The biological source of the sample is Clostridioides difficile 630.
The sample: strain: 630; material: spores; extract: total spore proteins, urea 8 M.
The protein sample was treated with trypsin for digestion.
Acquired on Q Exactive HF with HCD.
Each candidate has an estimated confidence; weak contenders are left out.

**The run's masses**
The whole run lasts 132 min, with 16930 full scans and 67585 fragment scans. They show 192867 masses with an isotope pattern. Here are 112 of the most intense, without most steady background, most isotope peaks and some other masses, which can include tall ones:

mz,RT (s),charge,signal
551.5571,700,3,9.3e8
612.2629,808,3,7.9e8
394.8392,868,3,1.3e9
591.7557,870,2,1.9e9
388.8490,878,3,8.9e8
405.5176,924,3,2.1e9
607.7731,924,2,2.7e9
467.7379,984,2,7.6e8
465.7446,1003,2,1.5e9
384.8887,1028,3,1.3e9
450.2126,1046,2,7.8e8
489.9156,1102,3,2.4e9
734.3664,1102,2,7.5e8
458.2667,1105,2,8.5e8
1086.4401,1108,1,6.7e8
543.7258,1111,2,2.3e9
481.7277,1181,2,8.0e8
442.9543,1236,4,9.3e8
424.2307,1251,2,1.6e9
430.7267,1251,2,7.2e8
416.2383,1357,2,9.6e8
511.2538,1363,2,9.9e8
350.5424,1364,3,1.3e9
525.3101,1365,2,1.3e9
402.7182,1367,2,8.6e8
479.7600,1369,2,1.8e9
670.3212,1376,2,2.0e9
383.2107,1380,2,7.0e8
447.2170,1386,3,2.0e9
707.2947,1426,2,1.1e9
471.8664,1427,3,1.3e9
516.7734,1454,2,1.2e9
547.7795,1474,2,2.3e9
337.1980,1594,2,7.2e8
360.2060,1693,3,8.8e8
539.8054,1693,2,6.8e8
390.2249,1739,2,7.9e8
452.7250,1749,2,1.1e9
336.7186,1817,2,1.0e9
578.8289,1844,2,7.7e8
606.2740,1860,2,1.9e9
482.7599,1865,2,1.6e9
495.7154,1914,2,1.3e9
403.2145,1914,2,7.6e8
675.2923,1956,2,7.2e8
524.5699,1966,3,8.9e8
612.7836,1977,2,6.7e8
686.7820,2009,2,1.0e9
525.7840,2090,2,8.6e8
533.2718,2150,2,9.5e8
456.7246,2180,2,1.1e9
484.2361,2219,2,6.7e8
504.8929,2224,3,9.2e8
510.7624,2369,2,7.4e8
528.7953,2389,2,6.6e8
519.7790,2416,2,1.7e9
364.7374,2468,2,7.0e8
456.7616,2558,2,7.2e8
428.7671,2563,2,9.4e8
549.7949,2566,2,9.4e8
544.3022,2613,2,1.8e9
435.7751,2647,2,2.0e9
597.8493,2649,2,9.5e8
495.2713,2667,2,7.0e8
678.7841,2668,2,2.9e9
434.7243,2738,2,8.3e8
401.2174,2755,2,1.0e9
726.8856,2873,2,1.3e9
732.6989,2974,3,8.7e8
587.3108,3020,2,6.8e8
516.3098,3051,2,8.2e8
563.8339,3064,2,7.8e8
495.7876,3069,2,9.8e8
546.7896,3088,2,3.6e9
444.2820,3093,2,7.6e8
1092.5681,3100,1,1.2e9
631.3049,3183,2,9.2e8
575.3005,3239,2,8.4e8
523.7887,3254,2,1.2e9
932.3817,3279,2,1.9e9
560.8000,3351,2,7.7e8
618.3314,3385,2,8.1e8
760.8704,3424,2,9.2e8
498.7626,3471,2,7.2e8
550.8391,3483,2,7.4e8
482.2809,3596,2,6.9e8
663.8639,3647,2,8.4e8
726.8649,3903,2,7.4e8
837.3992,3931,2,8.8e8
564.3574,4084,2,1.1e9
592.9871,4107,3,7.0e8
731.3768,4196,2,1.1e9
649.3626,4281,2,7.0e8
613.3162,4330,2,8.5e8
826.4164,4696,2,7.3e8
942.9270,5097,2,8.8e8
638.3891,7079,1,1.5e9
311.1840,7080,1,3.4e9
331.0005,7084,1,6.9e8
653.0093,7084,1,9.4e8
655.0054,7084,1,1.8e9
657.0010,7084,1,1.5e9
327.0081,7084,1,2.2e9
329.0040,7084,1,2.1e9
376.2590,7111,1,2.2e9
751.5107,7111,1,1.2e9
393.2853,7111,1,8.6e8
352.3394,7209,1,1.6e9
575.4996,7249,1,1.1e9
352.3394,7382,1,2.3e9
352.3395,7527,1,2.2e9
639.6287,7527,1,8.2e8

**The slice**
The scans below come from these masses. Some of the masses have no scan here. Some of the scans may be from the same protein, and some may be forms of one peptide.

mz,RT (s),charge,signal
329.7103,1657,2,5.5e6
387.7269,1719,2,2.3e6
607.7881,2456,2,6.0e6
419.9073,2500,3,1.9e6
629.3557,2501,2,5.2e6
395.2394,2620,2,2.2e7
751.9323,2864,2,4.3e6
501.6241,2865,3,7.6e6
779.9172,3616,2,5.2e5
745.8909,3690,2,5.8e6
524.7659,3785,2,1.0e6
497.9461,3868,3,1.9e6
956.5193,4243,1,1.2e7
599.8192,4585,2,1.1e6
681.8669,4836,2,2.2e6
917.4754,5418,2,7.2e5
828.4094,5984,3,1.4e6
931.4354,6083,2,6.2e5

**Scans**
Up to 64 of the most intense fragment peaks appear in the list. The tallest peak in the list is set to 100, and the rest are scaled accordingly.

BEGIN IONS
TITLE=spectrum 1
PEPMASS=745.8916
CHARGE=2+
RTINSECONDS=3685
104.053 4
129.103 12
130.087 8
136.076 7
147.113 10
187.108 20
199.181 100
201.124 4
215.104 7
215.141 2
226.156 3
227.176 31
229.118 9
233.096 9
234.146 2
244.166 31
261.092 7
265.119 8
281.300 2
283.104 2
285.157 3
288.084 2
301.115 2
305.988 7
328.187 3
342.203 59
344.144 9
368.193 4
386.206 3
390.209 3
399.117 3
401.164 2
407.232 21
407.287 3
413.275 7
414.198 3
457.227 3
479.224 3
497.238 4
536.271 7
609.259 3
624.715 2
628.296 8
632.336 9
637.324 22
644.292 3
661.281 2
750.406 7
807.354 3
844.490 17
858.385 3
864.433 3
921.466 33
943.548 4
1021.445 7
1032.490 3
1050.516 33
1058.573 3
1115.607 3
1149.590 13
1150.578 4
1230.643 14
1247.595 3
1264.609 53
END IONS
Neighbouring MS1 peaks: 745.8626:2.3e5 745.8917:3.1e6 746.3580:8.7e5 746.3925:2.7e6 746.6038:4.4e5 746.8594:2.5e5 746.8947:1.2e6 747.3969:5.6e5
Peptide call: IIDVEGNITEYPK
Probability correct: 99%
Source protein: Coenzyme A biosynthesis bifunctional protein CoaBC (coaBC, Q182S7)
Identified fragments: 129.103 is y1-H2O | 130.087 is y1-NH3 | 136.076 is imm Y | 147.113 is y1 | 187.108 is DV-CO internal | 199.181 is a2 | 201.124 is ID-CO internal | 215.104 is DV internal | 215.141 is IT internal | 226.156 is y2-H2O | 227.176 is b2 | 229.118 is ID internal | 244.166 is y2 | 283.104 is EGN-H2O internal | 285.157 is GNI internal | 301.115 is EGN internal | 328.187 is IDV internal | 342.203 is b3 | 344.144 is DVE internal | 386.206 is GNIT internal | 390.209 is y3-NH3 | 407.232 is y3 | 414.198 is EGNI internal | 457.227 is IDVE internal | 536.271 is y4 | 637.324 is y5 | 750.406 is y6 | 864.433 is y7 | 921.466 is y8 | 1032.490 is y9-H2O | 1050.516 is y9 | 1149.590 is y10 | 1247.595 is b11 | 1264.609 is y11

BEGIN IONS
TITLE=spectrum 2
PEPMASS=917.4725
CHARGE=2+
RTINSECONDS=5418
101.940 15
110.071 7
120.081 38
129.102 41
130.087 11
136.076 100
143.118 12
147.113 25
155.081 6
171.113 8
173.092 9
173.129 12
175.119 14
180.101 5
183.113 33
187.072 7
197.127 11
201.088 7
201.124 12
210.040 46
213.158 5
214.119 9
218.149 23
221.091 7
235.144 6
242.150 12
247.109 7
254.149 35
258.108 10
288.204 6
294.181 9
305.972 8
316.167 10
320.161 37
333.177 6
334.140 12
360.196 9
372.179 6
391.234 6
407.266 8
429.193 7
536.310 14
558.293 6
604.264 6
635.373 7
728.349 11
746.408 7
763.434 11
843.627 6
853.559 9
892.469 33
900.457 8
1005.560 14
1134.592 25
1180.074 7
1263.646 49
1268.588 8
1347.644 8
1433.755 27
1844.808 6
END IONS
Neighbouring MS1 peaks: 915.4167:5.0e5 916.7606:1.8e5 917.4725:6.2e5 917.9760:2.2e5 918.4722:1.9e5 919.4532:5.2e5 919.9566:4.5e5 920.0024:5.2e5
Peptide call: VTAEGIEELEQVEFLK
Probability correct: 90%
Source protein: Signaling protein (CD630_02040, Q18CU3)
Identified fragments: 120.081 is imm F | 129.102 is y1-H2O | 130.087 is y1-NH3 | 147.113 is y1 | 173.129 is a2 | 183.113 is b2-H2O | 201.124 is b2 | 254.149 is b3-H2O | 258.108 is AEG internal | 372.179 is IEE internal | 407.266 is y3 | 536.310 is y4 | 635.373 is y5 | 746.408 is y6-NH3 | 763.434 is y6 | 892.469 is y7 | 1005.560 is y8 | 1134.592 is y9 | 1263.646 is y10 | 1433.755 is y12

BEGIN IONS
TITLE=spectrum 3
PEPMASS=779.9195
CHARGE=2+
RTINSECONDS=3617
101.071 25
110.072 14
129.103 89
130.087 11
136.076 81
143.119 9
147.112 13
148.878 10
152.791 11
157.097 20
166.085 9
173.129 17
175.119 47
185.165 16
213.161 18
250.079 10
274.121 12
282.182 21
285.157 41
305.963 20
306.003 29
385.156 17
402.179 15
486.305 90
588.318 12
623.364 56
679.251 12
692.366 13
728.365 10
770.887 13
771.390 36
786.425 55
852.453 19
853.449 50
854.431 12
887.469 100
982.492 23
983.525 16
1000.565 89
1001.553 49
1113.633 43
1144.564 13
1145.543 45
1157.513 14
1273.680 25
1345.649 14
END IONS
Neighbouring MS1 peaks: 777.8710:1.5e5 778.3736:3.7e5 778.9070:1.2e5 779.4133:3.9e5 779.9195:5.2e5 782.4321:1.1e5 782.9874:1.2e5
Peptide call: GVQC[Carbamidomethyl]LLTYHPITR picked at isotope +1
Probability correct: 99%
Source protein: Signaling protein (CD630_02040, Q18CU3)
Identified fragments: 101.071 is imm Q | 110.072 is imm H | 129.103 is a2 | 136.076 is imm Y | 157.097 is b2 | 175.119 is y1 | 274.121 is C[Carbamidomethyl]L internal | 285.157 is b3 | 402.179 is QC[Carbamidomethyl]L internal | 486.305 is y4 | 623.364 is y5 | 692.366 is b12 2+ | 786.425 is y6 | 887.469 is y7 | 983.525 is y8-NH3 | 1000.565 is y8 | 1113.633 is y9 | 1273.680 is y10

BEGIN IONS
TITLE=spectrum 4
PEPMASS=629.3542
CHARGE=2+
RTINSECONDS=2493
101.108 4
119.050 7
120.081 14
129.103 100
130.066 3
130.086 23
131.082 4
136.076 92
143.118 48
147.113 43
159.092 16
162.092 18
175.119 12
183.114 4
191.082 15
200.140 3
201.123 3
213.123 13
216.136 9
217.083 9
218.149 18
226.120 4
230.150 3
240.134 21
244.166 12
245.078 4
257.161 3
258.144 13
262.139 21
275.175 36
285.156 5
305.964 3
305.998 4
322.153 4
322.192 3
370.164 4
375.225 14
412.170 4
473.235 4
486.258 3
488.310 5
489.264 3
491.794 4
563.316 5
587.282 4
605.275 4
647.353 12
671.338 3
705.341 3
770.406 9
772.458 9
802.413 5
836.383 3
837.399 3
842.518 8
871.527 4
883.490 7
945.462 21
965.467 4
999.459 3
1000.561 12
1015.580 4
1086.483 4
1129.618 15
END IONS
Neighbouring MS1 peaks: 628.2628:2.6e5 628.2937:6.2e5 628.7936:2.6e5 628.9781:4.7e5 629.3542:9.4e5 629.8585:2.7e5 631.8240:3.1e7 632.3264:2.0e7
Peptide call: KEEVANVILDK
Probability correct: 99%
Source protein: Coenzyme A biosynthesis bifunctional protein CoaBC (coaBC, Q182S7)
Identified fragments: 101.108 is a1 | 129.103 is y1-H2O | 130.086 is y1-NH3 | 147.113 is y1 | 230.150 is a2 | 240.134 is b2-H2O | 258.144 is b2 | 262.139 is y2 | 285.156 is VAN internal | 370.164 is b3-NH3 | 375.225 is y3 | 486.258 is b4 | 488.310 is y4 | 671.338 is b6 | 770.406 is b7 | 772.458 is y7 | 871.527 is y8 | 883.490 is b8 | 1000.561 is y9 | 1129.618 is y10

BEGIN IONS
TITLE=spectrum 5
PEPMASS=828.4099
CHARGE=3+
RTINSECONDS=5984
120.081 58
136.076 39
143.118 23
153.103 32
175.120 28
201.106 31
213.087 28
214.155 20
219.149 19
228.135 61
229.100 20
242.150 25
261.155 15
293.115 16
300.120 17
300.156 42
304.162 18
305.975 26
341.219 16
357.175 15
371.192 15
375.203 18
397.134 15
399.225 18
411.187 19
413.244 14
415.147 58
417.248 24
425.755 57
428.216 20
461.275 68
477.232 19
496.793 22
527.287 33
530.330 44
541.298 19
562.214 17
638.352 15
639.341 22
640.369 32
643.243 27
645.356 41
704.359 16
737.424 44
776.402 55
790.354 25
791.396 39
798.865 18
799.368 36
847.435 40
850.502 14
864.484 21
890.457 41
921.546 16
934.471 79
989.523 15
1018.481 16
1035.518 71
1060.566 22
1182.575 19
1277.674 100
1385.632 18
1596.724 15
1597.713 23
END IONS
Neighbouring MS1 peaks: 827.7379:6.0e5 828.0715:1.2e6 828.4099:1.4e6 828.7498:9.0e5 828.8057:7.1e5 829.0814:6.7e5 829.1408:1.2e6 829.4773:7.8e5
Peptide call: FVQIESAQDLYEAVVSNLSENK
Probability correct: 90%
Source protein: Coenzyme A biosynthesis bifunctional protein CoaBC (coaBC, Q182S7)
Identified fragments: 120.081 is imm F | 136.076 is imm Y | 219.149 is a2 | 261.155 is y2 | 375.203 is b3 | 477.232 is y4 | 704.359 is b6 | 791.396 is y7 | 890.457 is y8 | 989.523 is y9 | 1018.481 is b9 | 1060.566 is y10

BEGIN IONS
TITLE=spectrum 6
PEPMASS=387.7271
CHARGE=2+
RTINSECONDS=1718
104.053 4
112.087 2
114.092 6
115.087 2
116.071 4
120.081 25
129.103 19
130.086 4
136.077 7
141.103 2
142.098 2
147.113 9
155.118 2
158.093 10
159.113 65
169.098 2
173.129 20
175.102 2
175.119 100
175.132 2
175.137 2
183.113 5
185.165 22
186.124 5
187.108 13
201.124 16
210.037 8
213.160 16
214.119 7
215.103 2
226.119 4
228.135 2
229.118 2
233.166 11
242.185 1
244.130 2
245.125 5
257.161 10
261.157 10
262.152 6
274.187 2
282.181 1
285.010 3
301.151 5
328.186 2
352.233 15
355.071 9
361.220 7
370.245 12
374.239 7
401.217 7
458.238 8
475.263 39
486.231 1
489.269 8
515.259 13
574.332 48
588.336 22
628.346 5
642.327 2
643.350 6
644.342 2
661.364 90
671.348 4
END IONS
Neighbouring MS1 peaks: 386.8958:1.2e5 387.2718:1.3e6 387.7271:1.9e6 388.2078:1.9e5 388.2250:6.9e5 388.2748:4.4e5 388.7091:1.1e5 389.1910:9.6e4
Peptide call: ISVNVSR
Probability correct: 99%
Source protein: Signaling protein (CD630_02040, Q18CU3)
Identified fragments: 112.087 is imm R-NH3 | 158.093 is y1-NH3 | 159.113 is SV-CO internal | 169.098 is SV-H2O internal | 173.129 is a2 | 175.119 is y1 | 183.113 is b2-H2O | 186.124 is VN-CO internal | 187.108 is SV internal | 201.124 is b2 | 214.119 is VN internal | 245.125 is y2-NH3 | 262.152 is y2 | 282.181 is b3-H2O | 301.151 is SVN internal | 361.220 is y3 | 458.238 is y4-NH3 | 475.263 is y4 | 574.332 is y5 | 643.350 is y6-H2O | 644.342 is y6-NH3 | 661.364 is y6

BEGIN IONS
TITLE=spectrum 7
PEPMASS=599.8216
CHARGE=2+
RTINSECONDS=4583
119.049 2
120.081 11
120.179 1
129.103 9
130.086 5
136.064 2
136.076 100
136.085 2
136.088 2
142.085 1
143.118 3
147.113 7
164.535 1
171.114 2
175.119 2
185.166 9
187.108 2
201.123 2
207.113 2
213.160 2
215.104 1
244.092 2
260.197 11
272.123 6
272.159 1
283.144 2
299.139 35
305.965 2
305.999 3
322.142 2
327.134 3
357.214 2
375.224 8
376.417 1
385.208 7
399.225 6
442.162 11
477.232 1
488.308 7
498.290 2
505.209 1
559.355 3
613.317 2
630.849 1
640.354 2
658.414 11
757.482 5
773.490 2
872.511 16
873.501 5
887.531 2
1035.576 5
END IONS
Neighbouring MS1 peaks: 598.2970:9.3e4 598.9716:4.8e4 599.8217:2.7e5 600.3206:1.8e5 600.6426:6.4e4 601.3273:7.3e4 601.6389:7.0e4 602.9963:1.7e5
Peptide call: YYDVGIIDLK
Probability correct: 99%
Source protein: Signaling protein (CD630_02040, Q18CU3)
Identified fragments: 129.103 is y1-H2O | 130.086 is y1-NH3 | 136.076 is imm Y | 143.118 is GI-CO internal | 147.113 is y1 | 171.114 is GI internal | 187.108 is DV-CO internal | 215.104 is DV internal | 260.197 is y2 | 272.123 is DVG internal | 299.139 is a2 | 327.134 is b2 | 357.214 is y3-H2O | 375.224 is y3 | 385.208 is DVGI internal | 399.225 is GIID internal | 442.162 is b3 | 488.308 is y4 | 658.414 is y6 | 757.482 is y7 | 872.511 is y8 | 1035.576 is y9

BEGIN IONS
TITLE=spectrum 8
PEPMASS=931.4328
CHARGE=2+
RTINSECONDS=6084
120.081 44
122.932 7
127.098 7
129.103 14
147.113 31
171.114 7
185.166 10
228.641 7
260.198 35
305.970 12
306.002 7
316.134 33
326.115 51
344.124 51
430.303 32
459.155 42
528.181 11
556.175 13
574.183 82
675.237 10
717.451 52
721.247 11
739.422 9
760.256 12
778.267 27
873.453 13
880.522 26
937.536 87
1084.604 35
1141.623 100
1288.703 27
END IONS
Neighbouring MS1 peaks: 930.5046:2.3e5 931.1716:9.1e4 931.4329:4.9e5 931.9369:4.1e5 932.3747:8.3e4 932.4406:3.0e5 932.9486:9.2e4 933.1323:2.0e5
Peptide call: C[Pyro-carbamidomethyl]SIDDFGFGYSSLGILK
Probability correct: 70%
Source protein: Signaling protein (CD630_02040, Q18CU3), if the peptide is right
Identified fragments: 120.081 is imm F | 129.103 is y1-H2O | 147.113 is y1 | 171.114 is LG internal | 260.198 is y2 | 316.134 is a3 | 326.115 is b3-H2O | 344.124 is b3 | 430.303 is y4 | 459.155 is b4 | 556.175 is b5-H2O | 574.183 is b5 | 717.451 is y7 | 721.247 is b6 | 760.256 is b7-H2O | 778.267 is b7 | 880.522 is y8 | 937.536 is y9 | 1084.604 is y10 | 1141.623 is y11 | 1288.703 is y12

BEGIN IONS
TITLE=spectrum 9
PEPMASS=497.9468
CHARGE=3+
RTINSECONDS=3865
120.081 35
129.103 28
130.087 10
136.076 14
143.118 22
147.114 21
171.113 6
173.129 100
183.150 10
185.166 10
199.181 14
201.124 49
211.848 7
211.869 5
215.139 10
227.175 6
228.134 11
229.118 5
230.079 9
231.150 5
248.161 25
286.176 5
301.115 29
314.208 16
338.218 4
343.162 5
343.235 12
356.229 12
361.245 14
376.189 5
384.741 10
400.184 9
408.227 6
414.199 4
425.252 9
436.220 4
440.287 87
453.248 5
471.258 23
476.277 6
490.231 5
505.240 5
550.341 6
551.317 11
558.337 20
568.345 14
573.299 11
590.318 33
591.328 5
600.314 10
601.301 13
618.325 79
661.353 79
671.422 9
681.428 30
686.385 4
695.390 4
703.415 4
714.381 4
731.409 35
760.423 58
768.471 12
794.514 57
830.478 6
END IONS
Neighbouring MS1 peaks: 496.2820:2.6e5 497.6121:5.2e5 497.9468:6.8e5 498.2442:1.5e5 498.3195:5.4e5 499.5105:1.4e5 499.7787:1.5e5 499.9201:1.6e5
Peptide call: KNLDFIVANDLTK picked at isotope +1
Probability correct: 99%
Source protein: Coenzyme A biosynthesis bifunctional protein CoaBC (coaBC, Q182S7)
Identified fragments: 120.081 is imm F | 129.103 is y1-H2O | 130.087 is y1-NH3 | 143.118 is VA-CO internal | 147.114 is y1 | 171.113 is VA internal | 201.124 is LD-CO internal | 215.139 is LT internal | 228.134 is NL internal | 229.118 is LD internal | 230.079 is ND internal | 248.161 is y2 | 301.115 is AND internal | 338.218 is b3-H2O | 343.162 is NLD internal | 343.235 is y3-H2O | 356.229 is b3 | 361.245 is y3 | 376.189 is LDF internal | 400.184 is VAND internal | 414.199 is ANDL internal | 453.248 is b4-H2O | 471.258 is b4 | 476.277 is y4 | 490.231 is NLDF internal | 590.318 is y5 | 600.314 is b5-H2O | 601.301 is b5-NH3 | 618.325 is b5 | 661.353 is y6 | 703.415 is a6 | 714.381 is b6-NH3 | 731.409 is b6 | 760.423 is y7 | 830.478 is b7

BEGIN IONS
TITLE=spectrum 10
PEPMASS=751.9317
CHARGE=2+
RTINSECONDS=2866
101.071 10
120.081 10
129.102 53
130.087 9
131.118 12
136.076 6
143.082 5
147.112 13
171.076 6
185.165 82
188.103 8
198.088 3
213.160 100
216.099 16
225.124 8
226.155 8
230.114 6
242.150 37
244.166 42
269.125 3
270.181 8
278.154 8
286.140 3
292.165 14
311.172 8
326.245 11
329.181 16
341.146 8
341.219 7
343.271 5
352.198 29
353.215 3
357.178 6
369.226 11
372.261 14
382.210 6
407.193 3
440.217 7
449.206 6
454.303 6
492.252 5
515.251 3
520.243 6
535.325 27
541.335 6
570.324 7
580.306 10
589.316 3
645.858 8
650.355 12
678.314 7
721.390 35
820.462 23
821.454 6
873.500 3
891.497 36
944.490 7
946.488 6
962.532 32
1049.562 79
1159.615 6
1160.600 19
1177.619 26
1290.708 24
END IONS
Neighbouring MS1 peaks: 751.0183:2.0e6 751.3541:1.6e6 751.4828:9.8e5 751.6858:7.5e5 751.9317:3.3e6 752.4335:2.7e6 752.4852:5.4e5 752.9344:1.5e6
Peptide call: IVIQSAAVADYKPK
Probability correct: 99%
Source protein: Coenzyme A biosynthesis bifunctional protein CoaBC (coaBC, Q182S7)
Identified fragments: 101.071 is imm Q | 129.102 is y1-H2O | 130.087 is y1-NH3 | 136.076 is imm Y | 143.082 is AA internal | 147.112 is y1 | 185.165 is a2 | 188.103 is QS-CO internal | 198.088 is QS-H2O internal | 213.160 is b2 | 216.099 is QS internal | 226.155 is y2-H2O | 230.114 is SAA internal | 242.150 is IQ internal | 244.166 is y2 | 286.140 is VAD internal | 292.165 is YK internal | 311.172 is IQS-H2O internal | 326.245 is b3 | 329.181 is IQS internal | 341.219 is VIQ internal | 357.178 is AVAD internal | 372.261 is y3 | 407.193 is DYK internal | 449.206 is VADY internal | 454.303 is b4 | 535.325 is y4 | 541.335 is b5 | 580.306 is y11-H2O 2+ | 589.316 is y11 2+ | 645.858 is y12 2+ | 650.355 is y5 | 721.390 is y6 | 820.462 is y7 | 891.497 is y8 | 962.532 is y9 | 1049.562 is y10 | 1159.615 is y11-H2O | 1160.600 is y11-NH3 | 1177.619 is y11 | 1290.708 is y12

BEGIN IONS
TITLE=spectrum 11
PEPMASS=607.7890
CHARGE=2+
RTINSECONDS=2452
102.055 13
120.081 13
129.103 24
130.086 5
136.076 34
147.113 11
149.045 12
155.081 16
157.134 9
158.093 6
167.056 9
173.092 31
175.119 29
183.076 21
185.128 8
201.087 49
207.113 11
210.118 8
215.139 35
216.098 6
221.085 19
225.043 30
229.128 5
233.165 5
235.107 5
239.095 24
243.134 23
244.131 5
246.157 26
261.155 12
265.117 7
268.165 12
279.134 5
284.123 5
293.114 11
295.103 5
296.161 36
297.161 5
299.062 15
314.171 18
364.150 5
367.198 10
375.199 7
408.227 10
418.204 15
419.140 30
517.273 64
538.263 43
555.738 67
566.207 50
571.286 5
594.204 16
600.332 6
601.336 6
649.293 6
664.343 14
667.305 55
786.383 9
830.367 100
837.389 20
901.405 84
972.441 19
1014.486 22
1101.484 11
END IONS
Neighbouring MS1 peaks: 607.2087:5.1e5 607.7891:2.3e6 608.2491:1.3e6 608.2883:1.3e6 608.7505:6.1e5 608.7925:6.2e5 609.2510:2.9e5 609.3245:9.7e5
Peptide call: IEADTNYFNK
Probability correct: 99%
Source protein: Signaling protein (CD630_02040, Q18CU3)
Identified fragments: 102.055 is imm E | 120.081 is imm F | 129.103 is y1-H2O | 130.086 is y1-NH3 | 136.076 is imm Y | 147.113 is y1 | 215.139 is a2 | 243.134 is b2 | 244.131 is y2-NH3 | 261.155 is y2 | 296.161 is b3-H2O | 314.171 is b3 | 408.227 is y3 | 571.286 is y4 | 786.383 is y6 | 901.405 is y7 | 972.441 is y8 | 1101.484 is y9

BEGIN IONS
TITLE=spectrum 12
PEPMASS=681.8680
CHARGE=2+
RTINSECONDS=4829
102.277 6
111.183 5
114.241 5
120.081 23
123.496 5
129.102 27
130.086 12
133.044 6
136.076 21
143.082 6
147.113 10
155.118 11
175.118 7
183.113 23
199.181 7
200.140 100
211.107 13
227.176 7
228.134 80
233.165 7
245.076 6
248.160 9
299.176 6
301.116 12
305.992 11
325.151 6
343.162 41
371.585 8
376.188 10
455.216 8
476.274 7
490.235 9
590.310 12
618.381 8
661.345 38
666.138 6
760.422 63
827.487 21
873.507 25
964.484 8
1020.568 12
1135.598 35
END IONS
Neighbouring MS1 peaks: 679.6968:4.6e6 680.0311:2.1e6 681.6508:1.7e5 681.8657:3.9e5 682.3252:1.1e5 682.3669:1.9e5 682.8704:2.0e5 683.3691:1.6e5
Peptide call: NLDFIVANDLTK
Probability correct: 99%
Source protein: Coenzyme A biosynthesis bifunctional protein CoaBC (coaBC, Q182S7)
Identified fragments: 120.081 is imm F | 129.102 is y1-H2O | 130.086 is y1-NH3 | 147.113 is y1 | 200.140 is a2 | 211.107 is b2-NH3 | 228.134 is b2 | 248.160 is y2 | 301.116 is AND internal | 325.151 is b3-H2O | 343.162 is b3 | 376.188 is LDF internal | 476.274 is y4 | 490.235 is b4 | 590.310 is y5 | 661.345 is y6 | 760.422 is y7 | 873.507 is y8 | 1020.568 is y9 | 1135.598 is y10

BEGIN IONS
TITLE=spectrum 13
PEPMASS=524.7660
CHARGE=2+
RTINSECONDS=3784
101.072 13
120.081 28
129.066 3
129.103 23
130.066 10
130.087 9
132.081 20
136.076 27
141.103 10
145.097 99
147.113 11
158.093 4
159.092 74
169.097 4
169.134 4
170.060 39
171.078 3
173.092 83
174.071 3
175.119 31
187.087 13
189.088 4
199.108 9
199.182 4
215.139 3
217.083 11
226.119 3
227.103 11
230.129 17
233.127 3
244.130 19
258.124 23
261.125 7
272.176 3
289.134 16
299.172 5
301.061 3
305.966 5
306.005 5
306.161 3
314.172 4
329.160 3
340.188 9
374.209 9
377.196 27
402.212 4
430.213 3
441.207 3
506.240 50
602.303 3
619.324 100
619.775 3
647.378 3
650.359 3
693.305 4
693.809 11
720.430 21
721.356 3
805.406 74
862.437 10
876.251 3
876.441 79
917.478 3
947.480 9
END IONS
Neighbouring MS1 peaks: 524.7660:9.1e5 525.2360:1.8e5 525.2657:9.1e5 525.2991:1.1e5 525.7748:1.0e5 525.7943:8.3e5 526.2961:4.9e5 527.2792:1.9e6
Peptide call: TAAWLEAMR
Probability correct: 99%
Source protein: Proline reductase PrdE (prdE, Q17ZY2)
Identified fragments: 145.097 is a2 | 158.093 is y1-NH3 | 159.092 is imm W | 173.092 is b2 | 175.119 is y1 | 226.119 is b3-H2O | 230.129 is AW-CO internal | 244.130 is b3 | 258.124 is AW internal | 289.134 is y2-NH3 | 306.161 is y2 | 314.172 is LEA internal | 329.160 is AAW internal | 377.196 is y3 | 402.212 is a4 | 430.213 is b4 | 506.240 is y4 | 602.303 is y5-NH3 | 619.324 is y5 | 805.406 is y6 | 876.441 is y7 | 947.480 is y8

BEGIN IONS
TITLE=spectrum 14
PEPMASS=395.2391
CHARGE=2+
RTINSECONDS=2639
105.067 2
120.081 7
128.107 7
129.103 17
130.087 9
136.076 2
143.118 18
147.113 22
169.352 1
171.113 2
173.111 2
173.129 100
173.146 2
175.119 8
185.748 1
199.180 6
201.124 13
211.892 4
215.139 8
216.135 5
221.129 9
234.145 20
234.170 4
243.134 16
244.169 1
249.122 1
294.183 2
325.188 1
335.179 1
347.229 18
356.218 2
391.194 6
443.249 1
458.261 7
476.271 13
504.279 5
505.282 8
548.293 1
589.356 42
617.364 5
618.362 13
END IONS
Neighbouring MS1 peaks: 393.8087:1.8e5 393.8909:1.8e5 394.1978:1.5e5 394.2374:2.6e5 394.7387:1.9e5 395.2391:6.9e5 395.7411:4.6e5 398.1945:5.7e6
Peptide call: SIIELSK
Probability correct: 98%
Source protein: Signaling protein (CD630_02040, Q18CU3)
Identified fragments: 129.103 is y1-H2O | 130.087 is y1-NH3 | 147.113 is y1 | 173.129 is a2 | 201.124 is b2 | 215.139 is IE-CO internal | 216.135 is y2-H2O | 234.145 is y2 | 243.134 is IE internal | 347.229 is y3 | 356.218 is IIE internal | 443.249 is b4 | 458.261 is y4-H2O | 476.271 is y4 | 589.356 is y5

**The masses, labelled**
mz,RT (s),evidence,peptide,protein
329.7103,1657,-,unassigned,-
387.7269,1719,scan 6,ISVNVSR,Signaling protein (Q18CU3)
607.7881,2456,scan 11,IEADTNYFNK,Signaling protein (Q18CU3)
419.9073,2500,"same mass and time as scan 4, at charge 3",KEEVANVILDK,coaBC
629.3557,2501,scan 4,KEEVANVILDK,coaBC
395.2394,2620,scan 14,SIIELSK,Signaling protein (Q18CU3)
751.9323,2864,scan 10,IVIQSAAVADYKPK,coaBC
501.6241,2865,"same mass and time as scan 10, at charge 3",IVIQSAAVADYKPK,coaBC
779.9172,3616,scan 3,GVQC[Carbamidomethyl]LLTYHPITR picked at isotope +1,Signaling protein (Q18CU3)
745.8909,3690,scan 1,IIDVEGNITEYPK,coaBC
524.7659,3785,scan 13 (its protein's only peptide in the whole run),TAAWLEAMR,prdE (rests on one peptide)
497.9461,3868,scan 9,KNLDFIVANDLTK picked at isotope +1,coaBC
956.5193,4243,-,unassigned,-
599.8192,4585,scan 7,YYDVGIIDLK,Signaling protein (Q18CU3)
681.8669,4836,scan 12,NLDFIVANDLTK,coaBC
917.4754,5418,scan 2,VTAEGIEELEQVEFLK,Signaling protein (Q18CU3)
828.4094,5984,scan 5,FVQIESAQDLYEAVVSNLSENK,coaBC
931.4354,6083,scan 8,C[Pyro-carbamidomethyl]SIDDFGFGYSSLGILK (uncertain),"Signaling protein (Q18CU3), if the peptide is right"

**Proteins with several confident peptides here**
- Scans 1, 4, 5, 9, 10 and 12: 6 peptides of Coenzyme A biosynthesis bifunctional protein CoaBC (coaBC, Q182S7). These scans cover residues 248-283, 341-353, 367-379 and 382-392 of its 399 residues.
- Scans 2, 3, 6, 7, 11 and 14: 6 peptides of Signaling protein (CD630_02040, Q18CU3). These scans cover residues 97-106, 242-254, 415-424, 575-581, 681-687 and 693-708 of its 744 residues. Scan 8 may belong here too.